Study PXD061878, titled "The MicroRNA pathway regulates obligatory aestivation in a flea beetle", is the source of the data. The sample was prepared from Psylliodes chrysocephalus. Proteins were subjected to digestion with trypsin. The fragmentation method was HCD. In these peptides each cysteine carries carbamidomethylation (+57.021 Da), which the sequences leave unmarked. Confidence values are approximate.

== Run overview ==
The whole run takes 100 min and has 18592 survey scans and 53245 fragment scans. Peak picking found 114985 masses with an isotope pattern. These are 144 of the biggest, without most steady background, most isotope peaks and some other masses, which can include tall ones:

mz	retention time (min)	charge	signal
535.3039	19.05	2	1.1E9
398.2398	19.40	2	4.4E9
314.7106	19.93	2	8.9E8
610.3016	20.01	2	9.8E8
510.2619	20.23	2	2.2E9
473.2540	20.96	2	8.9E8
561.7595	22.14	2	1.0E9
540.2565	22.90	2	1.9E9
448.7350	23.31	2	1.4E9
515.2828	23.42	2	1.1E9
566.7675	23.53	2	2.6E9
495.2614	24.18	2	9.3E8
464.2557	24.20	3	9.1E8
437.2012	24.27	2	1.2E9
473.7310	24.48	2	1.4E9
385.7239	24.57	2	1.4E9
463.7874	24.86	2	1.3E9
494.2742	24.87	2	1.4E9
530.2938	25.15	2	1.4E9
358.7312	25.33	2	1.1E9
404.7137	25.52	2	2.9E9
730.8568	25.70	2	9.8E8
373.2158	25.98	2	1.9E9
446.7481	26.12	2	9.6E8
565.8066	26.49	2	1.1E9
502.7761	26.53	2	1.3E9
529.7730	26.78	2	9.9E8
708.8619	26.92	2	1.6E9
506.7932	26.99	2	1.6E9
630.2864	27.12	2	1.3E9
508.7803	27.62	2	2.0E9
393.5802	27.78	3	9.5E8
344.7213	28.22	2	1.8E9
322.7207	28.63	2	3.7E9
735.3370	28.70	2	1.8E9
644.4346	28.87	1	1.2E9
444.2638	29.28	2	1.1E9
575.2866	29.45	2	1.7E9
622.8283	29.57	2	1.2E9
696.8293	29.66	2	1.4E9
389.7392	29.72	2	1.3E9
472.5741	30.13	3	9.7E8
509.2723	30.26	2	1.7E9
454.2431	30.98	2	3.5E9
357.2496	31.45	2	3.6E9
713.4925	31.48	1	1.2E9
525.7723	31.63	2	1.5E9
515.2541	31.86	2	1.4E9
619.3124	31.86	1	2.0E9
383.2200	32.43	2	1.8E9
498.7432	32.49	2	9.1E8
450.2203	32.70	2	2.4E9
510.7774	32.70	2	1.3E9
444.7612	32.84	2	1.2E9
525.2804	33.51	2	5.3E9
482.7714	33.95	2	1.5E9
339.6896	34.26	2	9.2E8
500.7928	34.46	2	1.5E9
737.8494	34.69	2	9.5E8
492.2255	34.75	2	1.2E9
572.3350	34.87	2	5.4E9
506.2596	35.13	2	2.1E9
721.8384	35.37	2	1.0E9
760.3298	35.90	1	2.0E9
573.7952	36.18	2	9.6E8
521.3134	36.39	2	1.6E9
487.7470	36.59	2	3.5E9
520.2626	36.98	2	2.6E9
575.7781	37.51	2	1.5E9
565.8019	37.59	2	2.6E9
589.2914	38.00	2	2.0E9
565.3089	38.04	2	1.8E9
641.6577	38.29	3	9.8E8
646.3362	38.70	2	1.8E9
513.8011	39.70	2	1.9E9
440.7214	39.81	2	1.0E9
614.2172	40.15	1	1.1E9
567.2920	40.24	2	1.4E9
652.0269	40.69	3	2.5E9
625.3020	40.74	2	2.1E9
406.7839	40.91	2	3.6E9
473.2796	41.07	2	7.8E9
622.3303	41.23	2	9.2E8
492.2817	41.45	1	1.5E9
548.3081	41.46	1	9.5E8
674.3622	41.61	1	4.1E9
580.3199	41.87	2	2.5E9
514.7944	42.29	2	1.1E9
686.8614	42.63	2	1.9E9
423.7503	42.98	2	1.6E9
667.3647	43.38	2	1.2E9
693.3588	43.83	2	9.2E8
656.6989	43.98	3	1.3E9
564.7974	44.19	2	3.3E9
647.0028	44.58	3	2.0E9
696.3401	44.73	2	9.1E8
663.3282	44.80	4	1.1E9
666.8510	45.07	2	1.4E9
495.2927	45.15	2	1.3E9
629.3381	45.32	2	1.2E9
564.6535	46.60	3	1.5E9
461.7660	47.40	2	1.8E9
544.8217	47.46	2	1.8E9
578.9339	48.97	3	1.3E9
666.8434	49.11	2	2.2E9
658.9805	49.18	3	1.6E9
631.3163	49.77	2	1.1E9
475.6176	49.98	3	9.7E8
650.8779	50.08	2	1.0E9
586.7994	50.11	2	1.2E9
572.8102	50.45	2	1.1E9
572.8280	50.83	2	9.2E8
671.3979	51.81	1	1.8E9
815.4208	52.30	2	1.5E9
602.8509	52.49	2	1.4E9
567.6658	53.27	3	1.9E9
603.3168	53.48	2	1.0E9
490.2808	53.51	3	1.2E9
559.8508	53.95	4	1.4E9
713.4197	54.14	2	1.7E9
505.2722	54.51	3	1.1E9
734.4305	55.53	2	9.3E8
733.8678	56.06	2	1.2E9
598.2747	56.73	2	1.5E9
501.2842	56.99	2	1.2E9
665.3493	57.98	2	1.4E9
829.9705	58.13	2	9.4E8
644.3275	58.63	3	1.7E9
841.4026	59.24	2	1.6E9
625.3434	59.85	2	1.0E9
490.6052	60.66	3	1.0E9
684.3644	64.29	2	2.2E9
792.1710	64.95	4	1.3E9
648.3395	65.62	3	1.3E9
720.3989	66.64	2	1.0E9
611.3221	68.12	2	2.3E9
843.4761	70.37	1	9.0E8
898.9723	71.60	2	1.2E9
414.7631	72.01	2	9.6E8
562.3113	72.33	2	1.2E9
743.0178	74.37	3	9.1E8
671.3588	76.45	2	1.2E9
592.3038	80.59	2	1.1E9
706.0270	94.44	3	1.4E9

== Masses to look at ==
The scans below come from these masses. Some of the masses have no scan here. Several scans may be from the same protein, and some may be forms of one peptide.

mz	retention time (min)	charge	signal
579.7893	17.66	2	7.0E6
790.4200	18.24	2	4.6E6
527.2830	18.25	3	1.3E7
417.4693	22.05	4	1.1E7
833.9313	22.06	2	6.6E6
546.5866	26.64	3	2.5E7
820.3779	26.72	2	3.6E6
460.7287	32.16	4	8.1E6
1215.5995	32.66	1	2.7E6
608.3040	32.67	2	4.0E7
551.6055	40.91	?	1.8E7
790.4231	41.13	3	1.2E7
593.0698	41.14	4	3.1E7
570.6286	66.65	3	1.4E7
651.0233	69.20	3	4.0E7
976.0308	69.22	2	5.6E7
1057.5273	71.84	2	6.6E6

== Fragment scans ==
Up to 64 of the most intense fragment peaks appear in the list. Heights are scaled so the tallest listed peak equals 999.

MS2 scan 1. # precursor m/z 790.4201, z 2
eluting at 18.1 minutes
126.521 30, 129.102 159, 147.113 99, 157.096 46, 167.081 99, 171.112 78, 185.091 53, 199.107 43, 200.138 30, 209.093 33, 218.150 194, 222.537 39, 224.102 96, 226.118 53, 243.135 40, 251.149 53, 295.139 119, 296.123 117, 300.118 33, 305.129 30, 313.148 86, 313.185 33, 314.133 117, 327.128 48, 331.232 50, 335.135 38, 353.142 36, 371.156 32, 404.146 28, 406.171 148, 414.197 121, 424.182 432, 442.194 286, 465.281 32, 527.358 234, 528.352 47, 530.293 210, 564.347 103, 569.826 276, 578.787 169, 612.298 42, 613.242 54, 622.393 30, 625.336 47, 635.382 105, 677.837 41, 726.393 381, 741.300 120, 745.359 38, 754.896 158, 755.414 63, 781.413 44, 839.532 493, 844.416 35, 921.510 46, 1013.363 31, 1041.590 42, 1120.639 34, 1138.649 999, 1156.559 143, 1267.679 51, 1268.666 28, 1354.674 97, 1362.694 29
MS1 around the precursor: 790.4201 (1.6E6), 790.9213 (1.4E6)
Assignments: 1138.649: y11, 839.532: y8, 424.182: b5-H2O, 726.393: y14²⁺, 442.194: b5, 569.826: y11²⁺, 527.358: y5, 218.150: y2, 129.102: y1-H2O, 754.896: y15²⁺, 414.197: a5, 741.300: b8, 295.139: b4-H2O, 296.123: internal PSE-H2O, 314.133: internal PSE, 147.113: y1, 167.081: internal PS-H2O, 313.148: b4, 613.242: internal PSEPSD, 226.118: b3, 185.091: internal PS, 1267.679: y12, 331.232: y3, 625.336: y12-H2O²⁺, 157.096: internal PS-CO, 781.413: parent-H2O²⁺, 1041.590: y10, 612.298: internal PSDPSK, 1120.639: y11-H2O, 300.118: internal PSD, 313.185: internal PSK, 371.156: internal GPSE, 622.393: internal PSKPVI, 200.138: y2-H2O, 1362.694: b14
Candidates, best first:
* AGPSEPSDPSKPVIAK, probability 99%
Protein: non-specific serine/threonine protein kinase (PSYICH_LOCUS4557, A0A9P0CR31)

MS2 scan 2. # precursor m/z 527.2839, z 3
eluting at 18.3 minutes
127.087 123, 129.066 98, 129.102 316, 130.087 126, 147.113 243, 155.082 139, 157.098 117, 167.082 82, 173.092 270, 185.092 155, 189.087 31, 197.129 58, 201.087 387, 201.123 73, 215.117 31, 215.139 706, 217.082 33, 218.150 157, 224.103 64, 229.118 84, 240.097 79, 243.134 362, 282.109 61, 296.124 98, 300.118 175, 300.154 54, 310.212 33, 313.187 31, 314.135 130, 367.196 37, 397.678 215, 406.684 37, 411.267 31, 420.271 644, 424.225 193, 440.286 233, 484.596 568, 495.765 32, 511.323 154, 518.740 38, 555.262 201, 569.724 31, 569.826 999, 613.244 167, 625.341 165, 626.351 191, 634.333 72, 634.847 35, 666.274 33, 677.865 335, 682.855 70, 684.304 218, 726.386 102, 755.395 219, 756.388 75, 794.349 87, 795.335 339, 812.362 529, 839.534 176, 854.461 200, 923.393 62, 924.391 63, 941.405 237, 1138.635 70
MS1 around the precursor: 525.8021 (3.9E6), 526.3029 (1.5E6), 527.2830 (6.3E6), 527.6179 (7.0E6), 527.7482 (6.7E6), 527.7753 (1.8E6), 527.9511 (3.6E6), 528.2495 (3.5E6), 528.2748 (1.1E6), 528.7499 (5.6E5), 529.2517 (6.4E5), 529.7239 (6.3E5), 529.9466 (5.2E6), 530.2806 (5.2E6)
Same neutral mass as scan 1, at another charge and at about the same time. The peaks in common include that scan's y1, y2, y8, y11, y11²⁺ and y14²⁺.
Assignments: 569.826: y11²⁺, 420.271: y8²⁺, 484.596: y14³⁺, 677.865: y13²⁺, 129.102: y1-H2O, 147.113: y1, 839.534: y8, 300.118: internal PSD, 613.244: internal PSEPSD, 625.341: y12-H2O²⁺, 218.150: y2, 314.135: internal PSE, 130.087: y1-NH3, 726.386: y14²⁺, 129.066: b2, 296.124: internal PSE-H2O, 201.123: y2-NH3, 1138.635: y11, 282.109: internal PSD-H2O, 518.740: b11-NH3²⁺, 310.212: internal PVI, 313.187: internal PSK, 411.267: y8-H2O²⁺
Candidates, best first:
* AGPSEPSDPSKPVIAK, probability 85%
* other, probability 15%
Protein: non-specific serine/threonine protein kinase (PSYICH_LOCUS4557, A0A9P0CR31)

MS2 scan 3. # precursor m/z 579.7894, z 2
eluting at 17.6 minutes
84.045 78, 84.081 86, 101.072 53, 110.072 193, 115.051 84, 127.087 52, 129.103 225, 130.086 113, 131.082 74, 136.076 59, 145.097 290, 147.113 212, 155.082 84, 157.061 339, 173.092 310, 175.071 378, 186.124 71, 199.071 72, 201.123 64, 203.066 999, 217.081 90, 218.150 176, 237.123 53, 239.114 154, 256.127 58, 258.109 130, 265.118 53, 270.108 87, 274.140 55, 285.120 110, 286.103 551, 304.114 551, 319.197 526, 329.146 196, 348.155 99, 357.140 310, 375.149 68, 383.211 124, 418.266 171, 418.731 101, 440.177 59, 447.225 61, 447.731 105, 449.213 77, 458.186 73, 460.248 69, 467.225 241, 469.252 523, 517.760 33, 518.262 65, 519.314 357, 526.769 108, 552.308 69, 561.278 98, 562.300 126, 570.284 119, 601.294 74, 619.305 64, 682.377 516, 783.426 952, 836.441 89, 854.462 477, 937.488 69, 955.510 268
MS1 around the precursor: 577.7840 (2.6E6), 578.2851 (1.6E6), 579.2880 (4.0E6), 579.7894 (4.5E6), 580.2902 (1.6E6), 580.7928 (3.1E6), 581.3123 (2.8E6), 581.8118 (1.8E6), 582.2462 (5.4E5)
Assignments: 203.066: b2, 783.426: y7, 286.103: b3-H2O, 304.114: b3, 319.197: y3, 469.252: y9-H2O²⁺, 682.377: y6, 854.462: y8, 175.071: a2, 519.314: y5, 173.092: internal TA, 357.140: b4-H2O, 145.097: internal TA-CO, 955.510: y9, 129.103: y1-H2O, 147.113: y1, 218.150: y2, 418.266: y4, 383.211: y7-H2O²⁺, 570.284: parent-H2O²⁺, 130.086: y1-NH3, 526.769: y10-H2O²⁺, 418.731: y8-H2O²⁺, 217.081: internal DT, 84.081: imm. K-NH3, 155.082: internal TA-H2O, 458.186: b5-H2O, 199.071: internal DT-H2O, 375.149: b4, 201.123: y2-NH3, 136.076: imm. Y, 256.127: internal TAT-H2O, 274.140: internal TAT, 237.123: internal TY-CO, 265.118: internal TY
Candidates, best first:
* SDTATYTVTAK picked at isotope +1, probability 99%
Protein: non-specific serine/threonine protein kinase (PSYICH_LOCUS4557, A0A9P0CR31)

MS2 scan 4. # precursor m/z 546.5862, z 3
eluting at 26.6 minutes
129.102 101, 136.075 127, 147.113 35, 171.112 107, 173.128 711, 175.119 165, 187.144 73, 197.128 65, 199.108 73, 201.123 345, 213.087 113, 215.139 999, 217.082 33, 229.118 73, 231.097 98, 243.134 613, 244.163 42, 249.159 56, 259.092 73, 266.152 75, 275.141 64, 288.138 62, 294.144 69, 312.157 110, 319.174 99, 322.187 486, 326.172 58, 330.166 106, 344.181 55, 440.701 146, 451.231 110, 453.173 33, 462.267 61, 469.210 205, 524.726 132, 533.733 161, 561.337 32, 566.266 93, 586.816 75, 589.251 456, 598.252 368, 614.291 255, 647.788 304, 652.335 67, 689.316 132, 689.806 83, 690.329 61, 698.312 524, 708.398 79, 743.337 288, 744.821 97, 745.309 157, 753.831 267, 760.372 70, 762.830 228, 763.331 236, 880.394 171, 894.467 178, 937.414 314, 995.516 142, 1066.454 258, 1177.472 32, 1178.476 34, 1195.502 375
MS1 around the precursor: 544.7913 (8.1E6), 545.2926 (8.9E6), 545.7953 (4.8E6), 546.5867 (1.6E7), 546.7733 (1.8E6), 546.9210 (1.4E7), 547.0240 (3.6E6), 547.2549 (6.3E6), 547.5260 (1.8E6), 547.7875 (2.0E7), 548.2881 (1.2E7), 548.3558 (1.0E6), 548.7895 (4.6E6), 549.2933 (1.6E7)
Assignments: 215.139: a2, 173.128: internal TV-CO, 243.134: b2, 698.312: y11²⁺, 322.187: y2, 589.251: y9-H2O²⁺, 1195.502: y9, 598.252: y9²⁺, 201.123: internal TV, 937.414: y7, 647.788: y10²⁺, 743.337: y5, 753.831: y12-H2O²⁺, 1066.454: y8, 614.291: y4, 763.331: y12²⁺ isotope, 762.830: y12²⁺, 469.210: y7²⁺, 880.394: y6, 175.119: y1, 533.733: y8²⁺, 440.701: y6²⁺, 524.726: y8-H2O²⁺, 136.075: imm. Y, 213.087: internal ET-H2O, 312.157: internal ETV-H2O, 451.231: y3, 330.166: internal ETV, 231.097: internal ET, 689.806: y11-NH3²⁺, 259.092: internal EE, 229.118: internal VE, 326.172: b3-H2O, 344.181: b3, 1178.476: y9-NH3, 453.173: internal EEGH
Candidates, best first:
* IETVEEGHEYEFR, probability 99%
Protein: non-specific serine/threonine protein kinase (PSYICH_LOCUS4557, A0A9P0CR31)

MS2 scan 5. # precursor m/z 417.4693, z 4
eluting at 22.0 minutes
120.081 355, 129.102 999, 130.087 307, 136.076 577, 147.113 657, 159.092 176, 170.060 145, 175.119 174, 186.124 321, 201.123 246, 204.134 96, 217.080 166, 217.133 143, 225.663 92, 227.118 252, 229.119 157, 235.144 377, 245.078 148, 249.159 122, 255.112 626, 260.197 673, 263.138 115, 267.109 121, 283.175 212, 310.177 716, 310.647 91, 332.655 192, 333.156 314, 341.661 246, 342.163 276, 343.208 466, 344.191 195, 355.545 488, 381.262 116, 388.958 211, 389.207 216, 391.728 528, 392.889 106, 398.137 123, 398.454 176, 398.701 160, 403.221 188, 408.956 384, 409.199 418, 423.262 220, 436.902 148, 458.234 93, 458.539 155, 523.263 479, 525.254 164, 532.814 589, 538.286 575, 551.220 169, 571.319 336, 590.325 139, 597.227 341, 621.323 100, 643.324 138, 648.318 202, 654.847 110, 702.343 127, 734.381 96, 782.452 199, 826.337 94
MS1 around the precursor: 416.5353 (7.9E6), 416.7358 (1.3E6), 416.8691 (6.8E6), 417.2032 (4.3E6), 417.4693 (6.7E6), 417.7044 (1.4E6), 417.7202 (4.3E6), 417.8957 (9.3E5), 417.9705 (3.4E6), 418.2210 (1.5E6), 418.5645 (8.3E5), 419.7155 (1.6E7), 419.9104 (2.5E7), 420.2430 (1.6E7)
Assignments: 129.102: y1-H2O, 260.197: y2, 147.113: y1, 532.814: y10²⁺, 391.728: y7²⁺, 355.545: y10³⁺, 523.263: internal PGRPD, 120.081: imm. F, 130.087: y1-NH3, 389.207: y14⁴⁺ isotope, 283.175: internal PGK, 388.958: y14⁴⁺, 782.452: y7, 436.902: y12³⁺, 654.847: y12²⁺
Candidates, best first:
* NPFDEPGKPGRPDLK, probability 90%
Protein: non-specific serine/threonine protein kinase (PSYICH_LOCUS4557, A0A9P0CR31)

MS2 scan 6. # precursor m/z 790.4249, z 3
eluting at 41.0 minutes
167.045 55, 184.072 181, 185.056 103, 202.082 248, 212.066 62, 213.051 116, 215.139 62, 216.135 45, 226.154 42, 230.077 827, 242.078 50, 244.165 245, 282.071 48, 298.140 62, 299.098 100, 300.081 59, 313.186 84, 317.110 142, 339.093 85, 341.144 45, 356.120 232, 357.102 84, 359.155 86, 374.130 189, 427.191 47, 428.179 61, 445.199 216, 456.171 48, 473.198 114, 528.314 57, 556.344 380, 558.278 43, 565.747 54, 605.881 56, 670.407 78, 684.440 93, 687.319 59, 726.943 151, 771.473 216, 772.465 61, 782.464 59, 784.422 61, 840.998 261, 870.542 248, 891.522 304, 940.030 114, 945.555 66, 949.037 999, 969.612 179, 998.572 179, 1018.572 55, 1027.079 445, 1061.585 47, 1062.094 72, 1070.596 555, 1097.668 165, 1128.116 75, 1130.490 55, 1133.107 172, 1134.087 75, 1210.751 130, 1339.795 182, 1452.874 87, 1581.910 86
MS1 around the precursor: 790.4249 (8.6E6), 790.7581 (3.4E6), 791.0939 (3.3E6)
Assignments: 949.037: y17²⁺, 230.077: b2, 1070.596: y20²⁺, 1027.079: y19²⁺, 556.344: y5, 891.522: y16²⁺, 840.998: y15²⁺, 202.082: a2, 870.542: y8, 244.165: y2, 356.120: b4-H2O, 771.473: y7, 374.130: b4, 1339.795: y12, 969.612: y9, 998.572: y18²⁺, 1097.668: y10, 726.943: y13²⁺, 317.110: b3, 1210.751: y11, 213.051: b2-NH3, 940.030: y17-H2O²⁺, 473.198: b5, 299.098: b3-H2O, 684.440: y6, 1452.874: y13, 1581.910: y14, 359.155: internal DSGV, 313.186: internal SKP, 357.102: b4-NH3, 670.407: y12²⁺, 1128.116: y21²⁺, 1062.094: y20-H2O²⁺ isotope, 212.066: b2-H2O, 784.422: parent-H2O³⁺, 300.081: b3-NH3, 782.464: y14-H2O²⁺, 605.881: y11²⁺, 1018.572: y19-NH3²⁺, 456.171: b5-NH3, 1061.585: y20-H2O²⁺, 216.135: internal SK, 226.154: y2-H2O
Candidates, best first:
* NDSGVDTVEIELQVVSKPSKPK, probability 99%
Protein: non-specific serine/threonine protein kinase (PSYICH_LOCUS4557, A0A9P0CR31)

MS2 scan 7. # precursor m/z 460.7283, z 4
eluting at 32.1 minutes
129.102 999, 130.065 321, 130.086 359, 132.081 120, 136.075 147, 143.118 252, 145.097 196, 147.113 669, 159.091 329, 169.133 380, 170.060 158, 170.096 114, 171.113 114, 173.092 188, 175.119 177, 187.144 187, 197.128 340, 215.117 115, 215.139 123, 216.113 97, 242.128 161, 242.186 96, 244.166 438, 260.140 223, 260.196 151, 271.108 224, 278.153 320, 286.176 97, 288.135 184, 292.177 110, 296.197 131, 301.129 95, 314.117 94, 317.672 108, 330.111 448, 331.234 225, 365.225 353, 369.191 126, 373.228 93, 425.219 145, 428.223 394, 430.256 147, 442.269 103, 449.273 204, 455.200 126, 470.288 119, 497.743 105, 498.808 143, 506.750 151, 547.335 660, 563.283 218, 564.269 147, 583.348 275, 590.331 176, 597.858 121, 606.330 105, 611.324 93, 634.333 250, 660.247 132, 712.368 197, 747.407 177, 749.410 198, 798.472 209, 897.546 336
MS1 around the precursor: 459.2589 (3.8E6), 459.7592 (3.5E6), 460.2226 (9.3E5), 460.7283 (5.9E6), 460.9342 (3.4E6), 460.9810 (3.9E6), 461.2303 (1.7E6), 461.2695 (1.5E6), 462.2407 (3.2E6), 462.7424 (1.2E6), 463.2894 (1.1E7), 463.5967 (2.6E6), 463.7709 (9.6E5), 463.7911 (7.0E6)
Assignments: 129.102: y1-H2O, 147.113: y1, 169.133: b3-H2O²⁺, 130.086: y1-NH3, 278.153: y2, 712.368: y6, 506.750: y8²⁺, 136.075: imm. Y, 564.269: y9²⁺, 425.219: y7²⁺, 497.743: y8-H2O²⁺, 242.186: b2, 611.324: y5
Candidates, best first:
* IKIDNEDYHTSFVMK, probability 99%
Protein: non-specific serine/threonine protein kinase (PSYICH_LOCUS4557, A0A9P0CR31)

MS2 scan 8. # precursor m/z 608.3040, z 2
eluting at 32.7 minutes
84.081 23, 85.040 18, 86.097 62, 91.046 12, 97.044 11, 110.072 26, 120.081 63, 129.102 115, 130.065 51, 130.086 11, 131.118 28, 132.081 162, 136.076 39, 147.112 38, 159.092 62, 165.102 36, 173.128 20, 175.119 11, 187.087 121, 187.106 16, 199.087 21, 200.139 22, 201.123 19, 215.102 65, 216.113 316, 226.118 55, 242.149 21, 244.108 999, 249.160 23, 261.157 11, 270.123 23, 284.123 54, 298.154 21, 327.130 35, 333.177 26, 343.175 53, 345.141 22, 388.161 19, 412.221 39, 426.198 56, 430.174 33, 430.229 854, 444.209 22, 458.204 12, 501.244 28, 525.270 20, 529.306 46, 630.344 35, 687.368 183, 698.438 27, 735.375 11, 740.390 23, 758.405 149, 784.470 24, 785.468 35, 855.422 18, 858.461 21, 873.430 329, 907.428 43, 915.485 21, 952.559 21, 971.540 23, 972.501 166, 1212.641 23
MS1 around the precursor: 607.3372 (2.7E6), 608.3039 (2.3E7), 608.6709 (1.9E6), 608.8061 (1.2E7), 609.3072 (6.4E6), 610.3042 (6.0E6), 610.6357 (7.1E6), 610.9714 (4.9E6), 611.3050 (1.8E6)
Assignments: 244.108: b2, 430.229: y4, 873.430: y9, 216.113: a2, 687.368: y7, 972.501: y10, 758.405: y8, 129.102: y1-H2O, 215.102: internal VD, 159.092: imm. W, 284.123: internal PGE, 343.175: b3, 412.221: y4-H2O, 147.112: y1, 630.344: y6, 333.177: y3, 740.390: y8-H2O, 84.081: imm. K-NH3, 345.141: internal DAGT, 173.128: internal TV-CO, 201.123: internal TV, 855.422: y9-H2O, 187.106: internal VD-CO, 458.204: b4, 130.086: y1-NH3
Candidates, best first:
* GWVDAGTVPGEK, probability 99%
Protein: non-specific serine/threonine protein kinase (PSYICH_LOCUS4557, A0A9P0CR31)

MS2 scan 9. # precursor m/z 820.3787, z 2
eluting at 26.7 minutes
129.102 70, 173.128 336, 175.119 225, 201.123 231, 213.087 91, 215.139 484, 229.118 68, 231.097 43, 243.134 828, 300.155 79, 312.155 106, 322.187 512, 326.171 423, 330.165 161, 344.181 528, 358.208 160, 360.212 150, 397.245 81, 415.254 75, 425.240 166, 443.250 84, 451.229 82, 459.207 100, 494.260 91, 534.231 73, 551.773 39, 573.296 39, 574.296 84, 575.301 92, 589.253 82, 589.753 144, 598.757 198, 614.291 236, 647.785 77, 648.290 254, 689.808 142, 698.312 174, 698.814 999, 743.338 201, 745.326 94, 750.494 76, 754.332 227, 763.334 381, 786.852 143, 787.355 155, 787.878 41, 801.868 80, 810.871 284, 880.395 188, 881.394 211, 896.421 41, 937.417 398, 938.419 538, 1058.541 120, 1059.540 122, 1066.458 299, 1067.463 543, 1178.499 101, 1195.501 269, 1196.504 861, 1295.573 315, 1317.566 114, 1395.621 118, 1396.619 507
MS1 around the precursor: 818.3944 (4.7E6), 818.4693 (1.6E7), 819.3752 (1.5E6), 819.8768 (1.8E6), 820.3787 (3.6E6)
Assignments: 698.814: y11²⁺ isotope, 1196.504: y9 isotope, 243.134: b2, 1067.463: y8 isotope, 938.419: y7 isotope, 344.181: b3, 322.187: y2, 1396.619: y11 isotope, 215.139: a2, 326.171: b3-H2O, 937.417: y7, 173.128: internal TV-CO, 1066.458: y8, 1195.501: y9, 648.290: y10²⁺ isotope, 614.291: y4, 201.123: internal TV, 175.119: y1, 881.394: y6 isotope, 743.338: y5, 880.395: y6, 698.312: y11²⁺, 425.240: b4-H2O, 330.165: internal ETV, 589.753: y9-H2O²⁺ isotope, 1395.621: y11, 312.155: internal ETV-H2O, 459.207: internal ETVE, 213.087: internal ET-H2O, 443.250: b4, 451.229: y3, 589.253: y9-H2O²⁺, 647.785: y10²⁺, 415.254: a4, 229.118: internal VE, 231.097: internal ET
Candidates, best first:
* IETVEEGHEYEFR picked at isotope +2, probability 99%
Protein: non-specific serine/threonine protein kinase (PSYICH_LOCUS4557, A0A9P0CR31)

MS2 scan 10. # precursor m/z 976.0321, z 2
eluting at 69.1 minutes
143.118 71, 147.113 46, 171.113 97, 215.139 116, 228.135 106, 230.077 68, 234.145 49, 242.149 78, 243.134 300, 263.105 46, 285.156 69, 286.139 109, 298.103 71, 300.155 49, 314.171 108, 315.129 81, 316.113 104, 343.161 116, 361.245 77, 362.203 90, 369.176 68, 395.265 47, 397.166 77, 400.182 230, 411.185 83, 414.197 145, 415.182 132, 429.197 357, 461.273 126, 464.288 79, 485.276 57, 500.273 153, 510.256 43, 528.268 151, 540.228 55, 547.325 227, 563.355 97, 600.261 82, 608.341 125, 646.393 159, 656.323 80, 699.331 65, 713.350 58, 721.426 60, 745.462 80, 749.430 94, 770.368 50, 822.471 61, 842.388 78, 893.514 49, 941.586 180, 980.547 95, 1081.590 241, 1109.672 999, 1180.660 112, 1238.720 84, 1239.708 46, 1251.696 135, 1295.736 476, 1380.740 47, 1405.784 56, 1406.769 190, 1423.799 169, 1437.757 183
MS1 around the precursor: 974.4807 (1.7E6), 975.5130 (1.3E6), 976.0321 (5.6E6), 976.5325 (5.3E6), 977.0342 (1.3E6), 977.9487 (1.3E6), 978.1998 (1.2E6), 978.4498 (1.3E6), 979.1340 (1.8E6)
Assignments: 1109.672: y10, 1295.736: y12, 429.197: b4, 243.134: b2, 400.182: internal DVQG, 547.325: y4, 1406.769: y13-NH3, 941.586: y8, 1423.799: y13, 646.393: y5, 500.273: a5, 528.268: b5, 414.197: internal ADVQ, 415.182: internal EADV, 215.139: a2, 343.161: internal DVQ, 286.139: internal ADV, 314.171: b3, 228.135: internal VQ, 316.113: internal EAD, 563.355: internal PAPVVV, 1238.720: y11, 411.185: b4-H2O, 315.129: internal QGE, 745.462: y6, 656.323: b6, 464.288: internal PAPVV, 842.388: b8, 361.245: y3, 298.103: internal EAD-H2O, 285.156: internal VQG, 713.350: b7, 1405.784: y13-H2O, 395.265: internal PVVV, 147.113: y1, 510.256: b5-H2O
Candidates, best first:
* LEADVQGEPAPVVVWTLK, probability 99%
Protein: non-specific serine/threonine protein kinase (PSYICH_LOCUS4557, A0A9P0CR31)

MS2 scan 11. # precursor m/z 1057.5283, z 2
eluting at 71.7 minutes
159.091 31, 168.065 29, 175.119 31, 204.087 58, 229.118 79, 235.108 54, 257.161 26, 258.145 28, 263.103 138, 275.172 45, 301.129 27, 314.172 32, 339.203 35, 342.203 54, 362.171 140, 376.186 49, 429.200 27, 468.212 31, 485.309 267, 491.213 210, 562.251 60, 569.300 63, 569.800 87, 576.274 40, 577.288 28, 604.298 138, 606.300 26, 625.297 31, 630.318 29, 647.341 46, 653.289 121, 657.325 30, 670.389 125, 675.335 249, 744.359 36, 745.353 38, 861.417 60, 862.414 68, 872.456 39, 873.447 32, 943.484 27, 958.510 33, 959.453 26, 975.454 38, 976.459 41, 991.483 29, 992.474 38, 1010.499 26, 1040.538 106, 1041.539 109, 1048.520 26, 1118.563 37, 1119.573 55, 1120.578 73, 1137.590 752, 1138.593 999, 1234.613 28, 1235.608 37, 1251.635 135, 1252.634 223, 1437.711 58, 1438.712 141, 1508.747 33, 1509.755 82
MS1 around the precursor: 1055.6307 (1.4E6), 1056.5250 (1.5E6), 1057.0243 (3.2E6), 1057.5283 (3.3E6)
Assignments: 1138.593: y12 isotope, 1137.590: y12, 485.309: y4, 675.335: b6, 1252.634: y13 isotope, 491.213: b4, 1438.712: y14 isotope, 362.171: b3, 263.103: b2, 604.298: b5, 1251.635: y13, 670.389: y7, 1041.539: y11 isotope, 1040.538: y11, 569.800: y12²⁺ isotope, 1509.755: y15 isotope, 229.118: internal VE, 1120.578: y12-H2O isotope, 862.414: b7 isotope, 569.300: y12²⁺, 861.417: b7, 1437.711: y14, 1119.573: y12-H2O, 235.108: a2, 342.203: internal VEL, 376.186: internal FVE, 647.341: a6, 275.172: y2, 976.459: b8 isotope, 975.454: b8, 1235.608: y13-NH3 isotope, 339.203: internal PIQ, 1508.747: y15, 314.172: internal ELA, 468.212: internal PPASD, 159.091: imm. W, 657.325: b6-H2O, 258.145: y2-NH3, 1234.613: y13-NH3, 301.129: internal WN, 943.484: y10, 257.161: y2-H2O
Candidates, best first:
* DFVELAWNPPASDGGAPIQK picked at isotope +2, probability 99%
Protein: non-specific serine/threonine protein kinase (PSYICH_LOCUS4557, A0A9P0CR31)

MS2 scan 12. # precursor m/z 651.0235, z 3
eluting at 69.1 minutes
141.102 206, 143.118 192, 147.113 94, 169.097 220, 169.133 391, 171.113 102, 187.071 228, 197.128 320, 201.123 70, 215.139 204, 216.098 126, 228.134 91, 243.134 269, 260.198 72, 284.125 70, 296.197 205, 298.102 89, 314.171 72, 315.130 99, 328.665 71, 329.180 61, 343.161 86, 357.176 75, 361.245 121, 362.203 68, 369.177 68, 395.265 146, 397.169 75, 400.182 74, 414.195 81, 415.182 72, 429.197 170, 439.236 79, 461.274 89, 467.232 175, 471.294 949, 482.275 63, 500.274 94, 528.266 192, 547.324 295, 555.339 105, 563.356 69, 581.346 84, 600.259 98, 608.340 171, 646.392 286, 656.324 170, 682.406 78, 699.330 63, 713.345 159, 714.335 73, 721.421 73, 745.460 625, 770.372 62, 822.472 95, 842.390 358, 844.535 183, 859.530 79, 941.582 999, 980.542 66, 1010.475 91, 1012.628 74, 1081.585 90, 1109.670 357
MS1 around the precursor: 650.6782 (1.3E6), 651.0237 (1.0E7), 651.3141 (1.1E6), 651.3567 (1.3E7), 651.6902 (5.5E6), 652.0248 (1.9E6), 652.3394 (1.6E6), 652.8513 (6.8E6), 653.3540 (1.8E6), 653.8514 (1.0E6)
Same neutral mass as scan 10, in a different charge state and at about the same time. Recurring here: scan 10's b8, y1, y3, y4, y5, y6, y8 and y10.
Assignments: 941.582: y8, 471.294: y8²⁺, 745.460: y6, 169.133: internal PV-CO, 842.390: b8, 1109.670: y10, 197.128: internal PV, 547.324: y4, 646.392: y5, 243.134: b2, 187.071: internal AD, 169.097: internal PA, 141.102: internal PA-CO, 296.197: internal PVV, 215.139: a2, 528.266: b5, 844.535: y7, 429.197: b4, 656.324: b6, 713.345: b7, 395.265: internal PVVV, 361.245: y3, 555.339: y10²⁺, 315.130: internal QGE, 147.113: y1, 500.274: a5, 228.134: internal VQ, 1010.475: b10, 343.161: internal DVQ, 581.346: internal PVVVW, 414.195: internal ADVQ, 260.198: y2, 314.171: b3, 415.182: internal EADV, 284.125: internal GEP, 563.356: internal PAPVVV
Candidates, best first:
* LEADVQGEPAPVVVWTLK, probability 99%
Protein: non-specific serine/threonine protein kinase (PSYICH_LOCUS4557, A0A9P0CR31)
Likely also present: AVNDLGEAVTSATLFVQSK (3+, m/z 650.68): 171.113: b2, 362.203: y3, 400.182: b4, 461.274: y4, 608.340: y5, 699.330: b7, 721.421: y6, 770.372: b8, 822.472: y7, 980.542: y9, 1081.585: y10

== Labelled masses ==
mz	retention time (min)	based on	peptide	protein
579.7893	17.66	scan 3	SDTATYTVTAK picked at isotope +1	non-specific serine/threonine protein kinase (A0A9P0CR31)
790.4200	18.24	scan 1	AGPSEPSDPSKPVIAK	non-specific serine/threonine protein kinase (A0A9P0CR31)
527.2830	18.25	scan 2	AGPSEPSDPSKPVIAK	non-specific serine/threonine protein kinase (A0A9P0CR31)
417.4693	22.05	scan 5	NPFDEPGKPGRPDLK	non-specific serine/threonine protein kinase (A0A9P0CR31)
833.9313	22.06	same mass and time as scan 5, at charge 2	NPFDEPGKPGRPDLK	non-specific serine/threonine protein kinase (A0A9P0CR31)
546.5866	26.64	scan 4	IETVEEGHEYEFR	non-specific serine/threonine protein kinase (A0A9P0CR31)
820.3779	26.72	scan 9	IETVEEGHEYEFR picked at isotope +2	non-specific serine/threonine protein kinase (A0A9P0CR31)
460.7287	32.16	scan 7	IKIDNEDYHTSFVMK	non-specific serine/threonine protein kinase (A0A9P0CR31)
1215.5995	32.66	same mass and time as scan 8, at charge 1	GWVDAGTVPGEK	non-specific serine/threonine protein kinase (A0A9P0CR31)
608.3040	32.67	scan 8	GWVDAGTVPGEK	non-specific serine/threonine protein kinase (A0A9P0CR31)
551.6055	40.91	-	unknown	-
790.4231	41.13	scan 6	NDSGVDTVEIELQVVSKPSKPK	non-specific serine/threonine protein kinase (A0A9P0CR31)
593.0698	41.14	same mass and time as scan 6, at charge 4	NDSGVDTVEIELQVVSKPSKPK	non-specific serine/threonine protein kinase (A0A9P0CR31)
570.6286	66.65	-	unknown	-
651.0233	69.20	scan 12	LEADVQGEPAPVVVWTLK	non-specific serine/threonine protein kinase (A0A9P0CR31)
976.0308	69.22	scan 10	LEADVQGEPAPVVVWTLK	non-specific serine/threonine protein kinase (A0A9P0CR31)
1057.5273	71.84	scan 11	DFVELAWNPPASDGGAPIQK picked at isotope +2	non-specific serine/threonine protein kinase (A0A9P0CR31)

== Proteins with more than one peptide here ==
- Scans 1, 2, 3, 4, 5, 6, 7, 8, 9, 10, 11 and 12: 9 peptides of non-specific serine/threonine protein kinase (PSYICH_LOCUS4557, A0A9P0CR31). These scans cover residues 3649-3663, 3668-3687, 3699-3710, 3715-3727, 3734-3749, 3775-3792, 3802-3816 and 3821-3853 of its 8904 residues.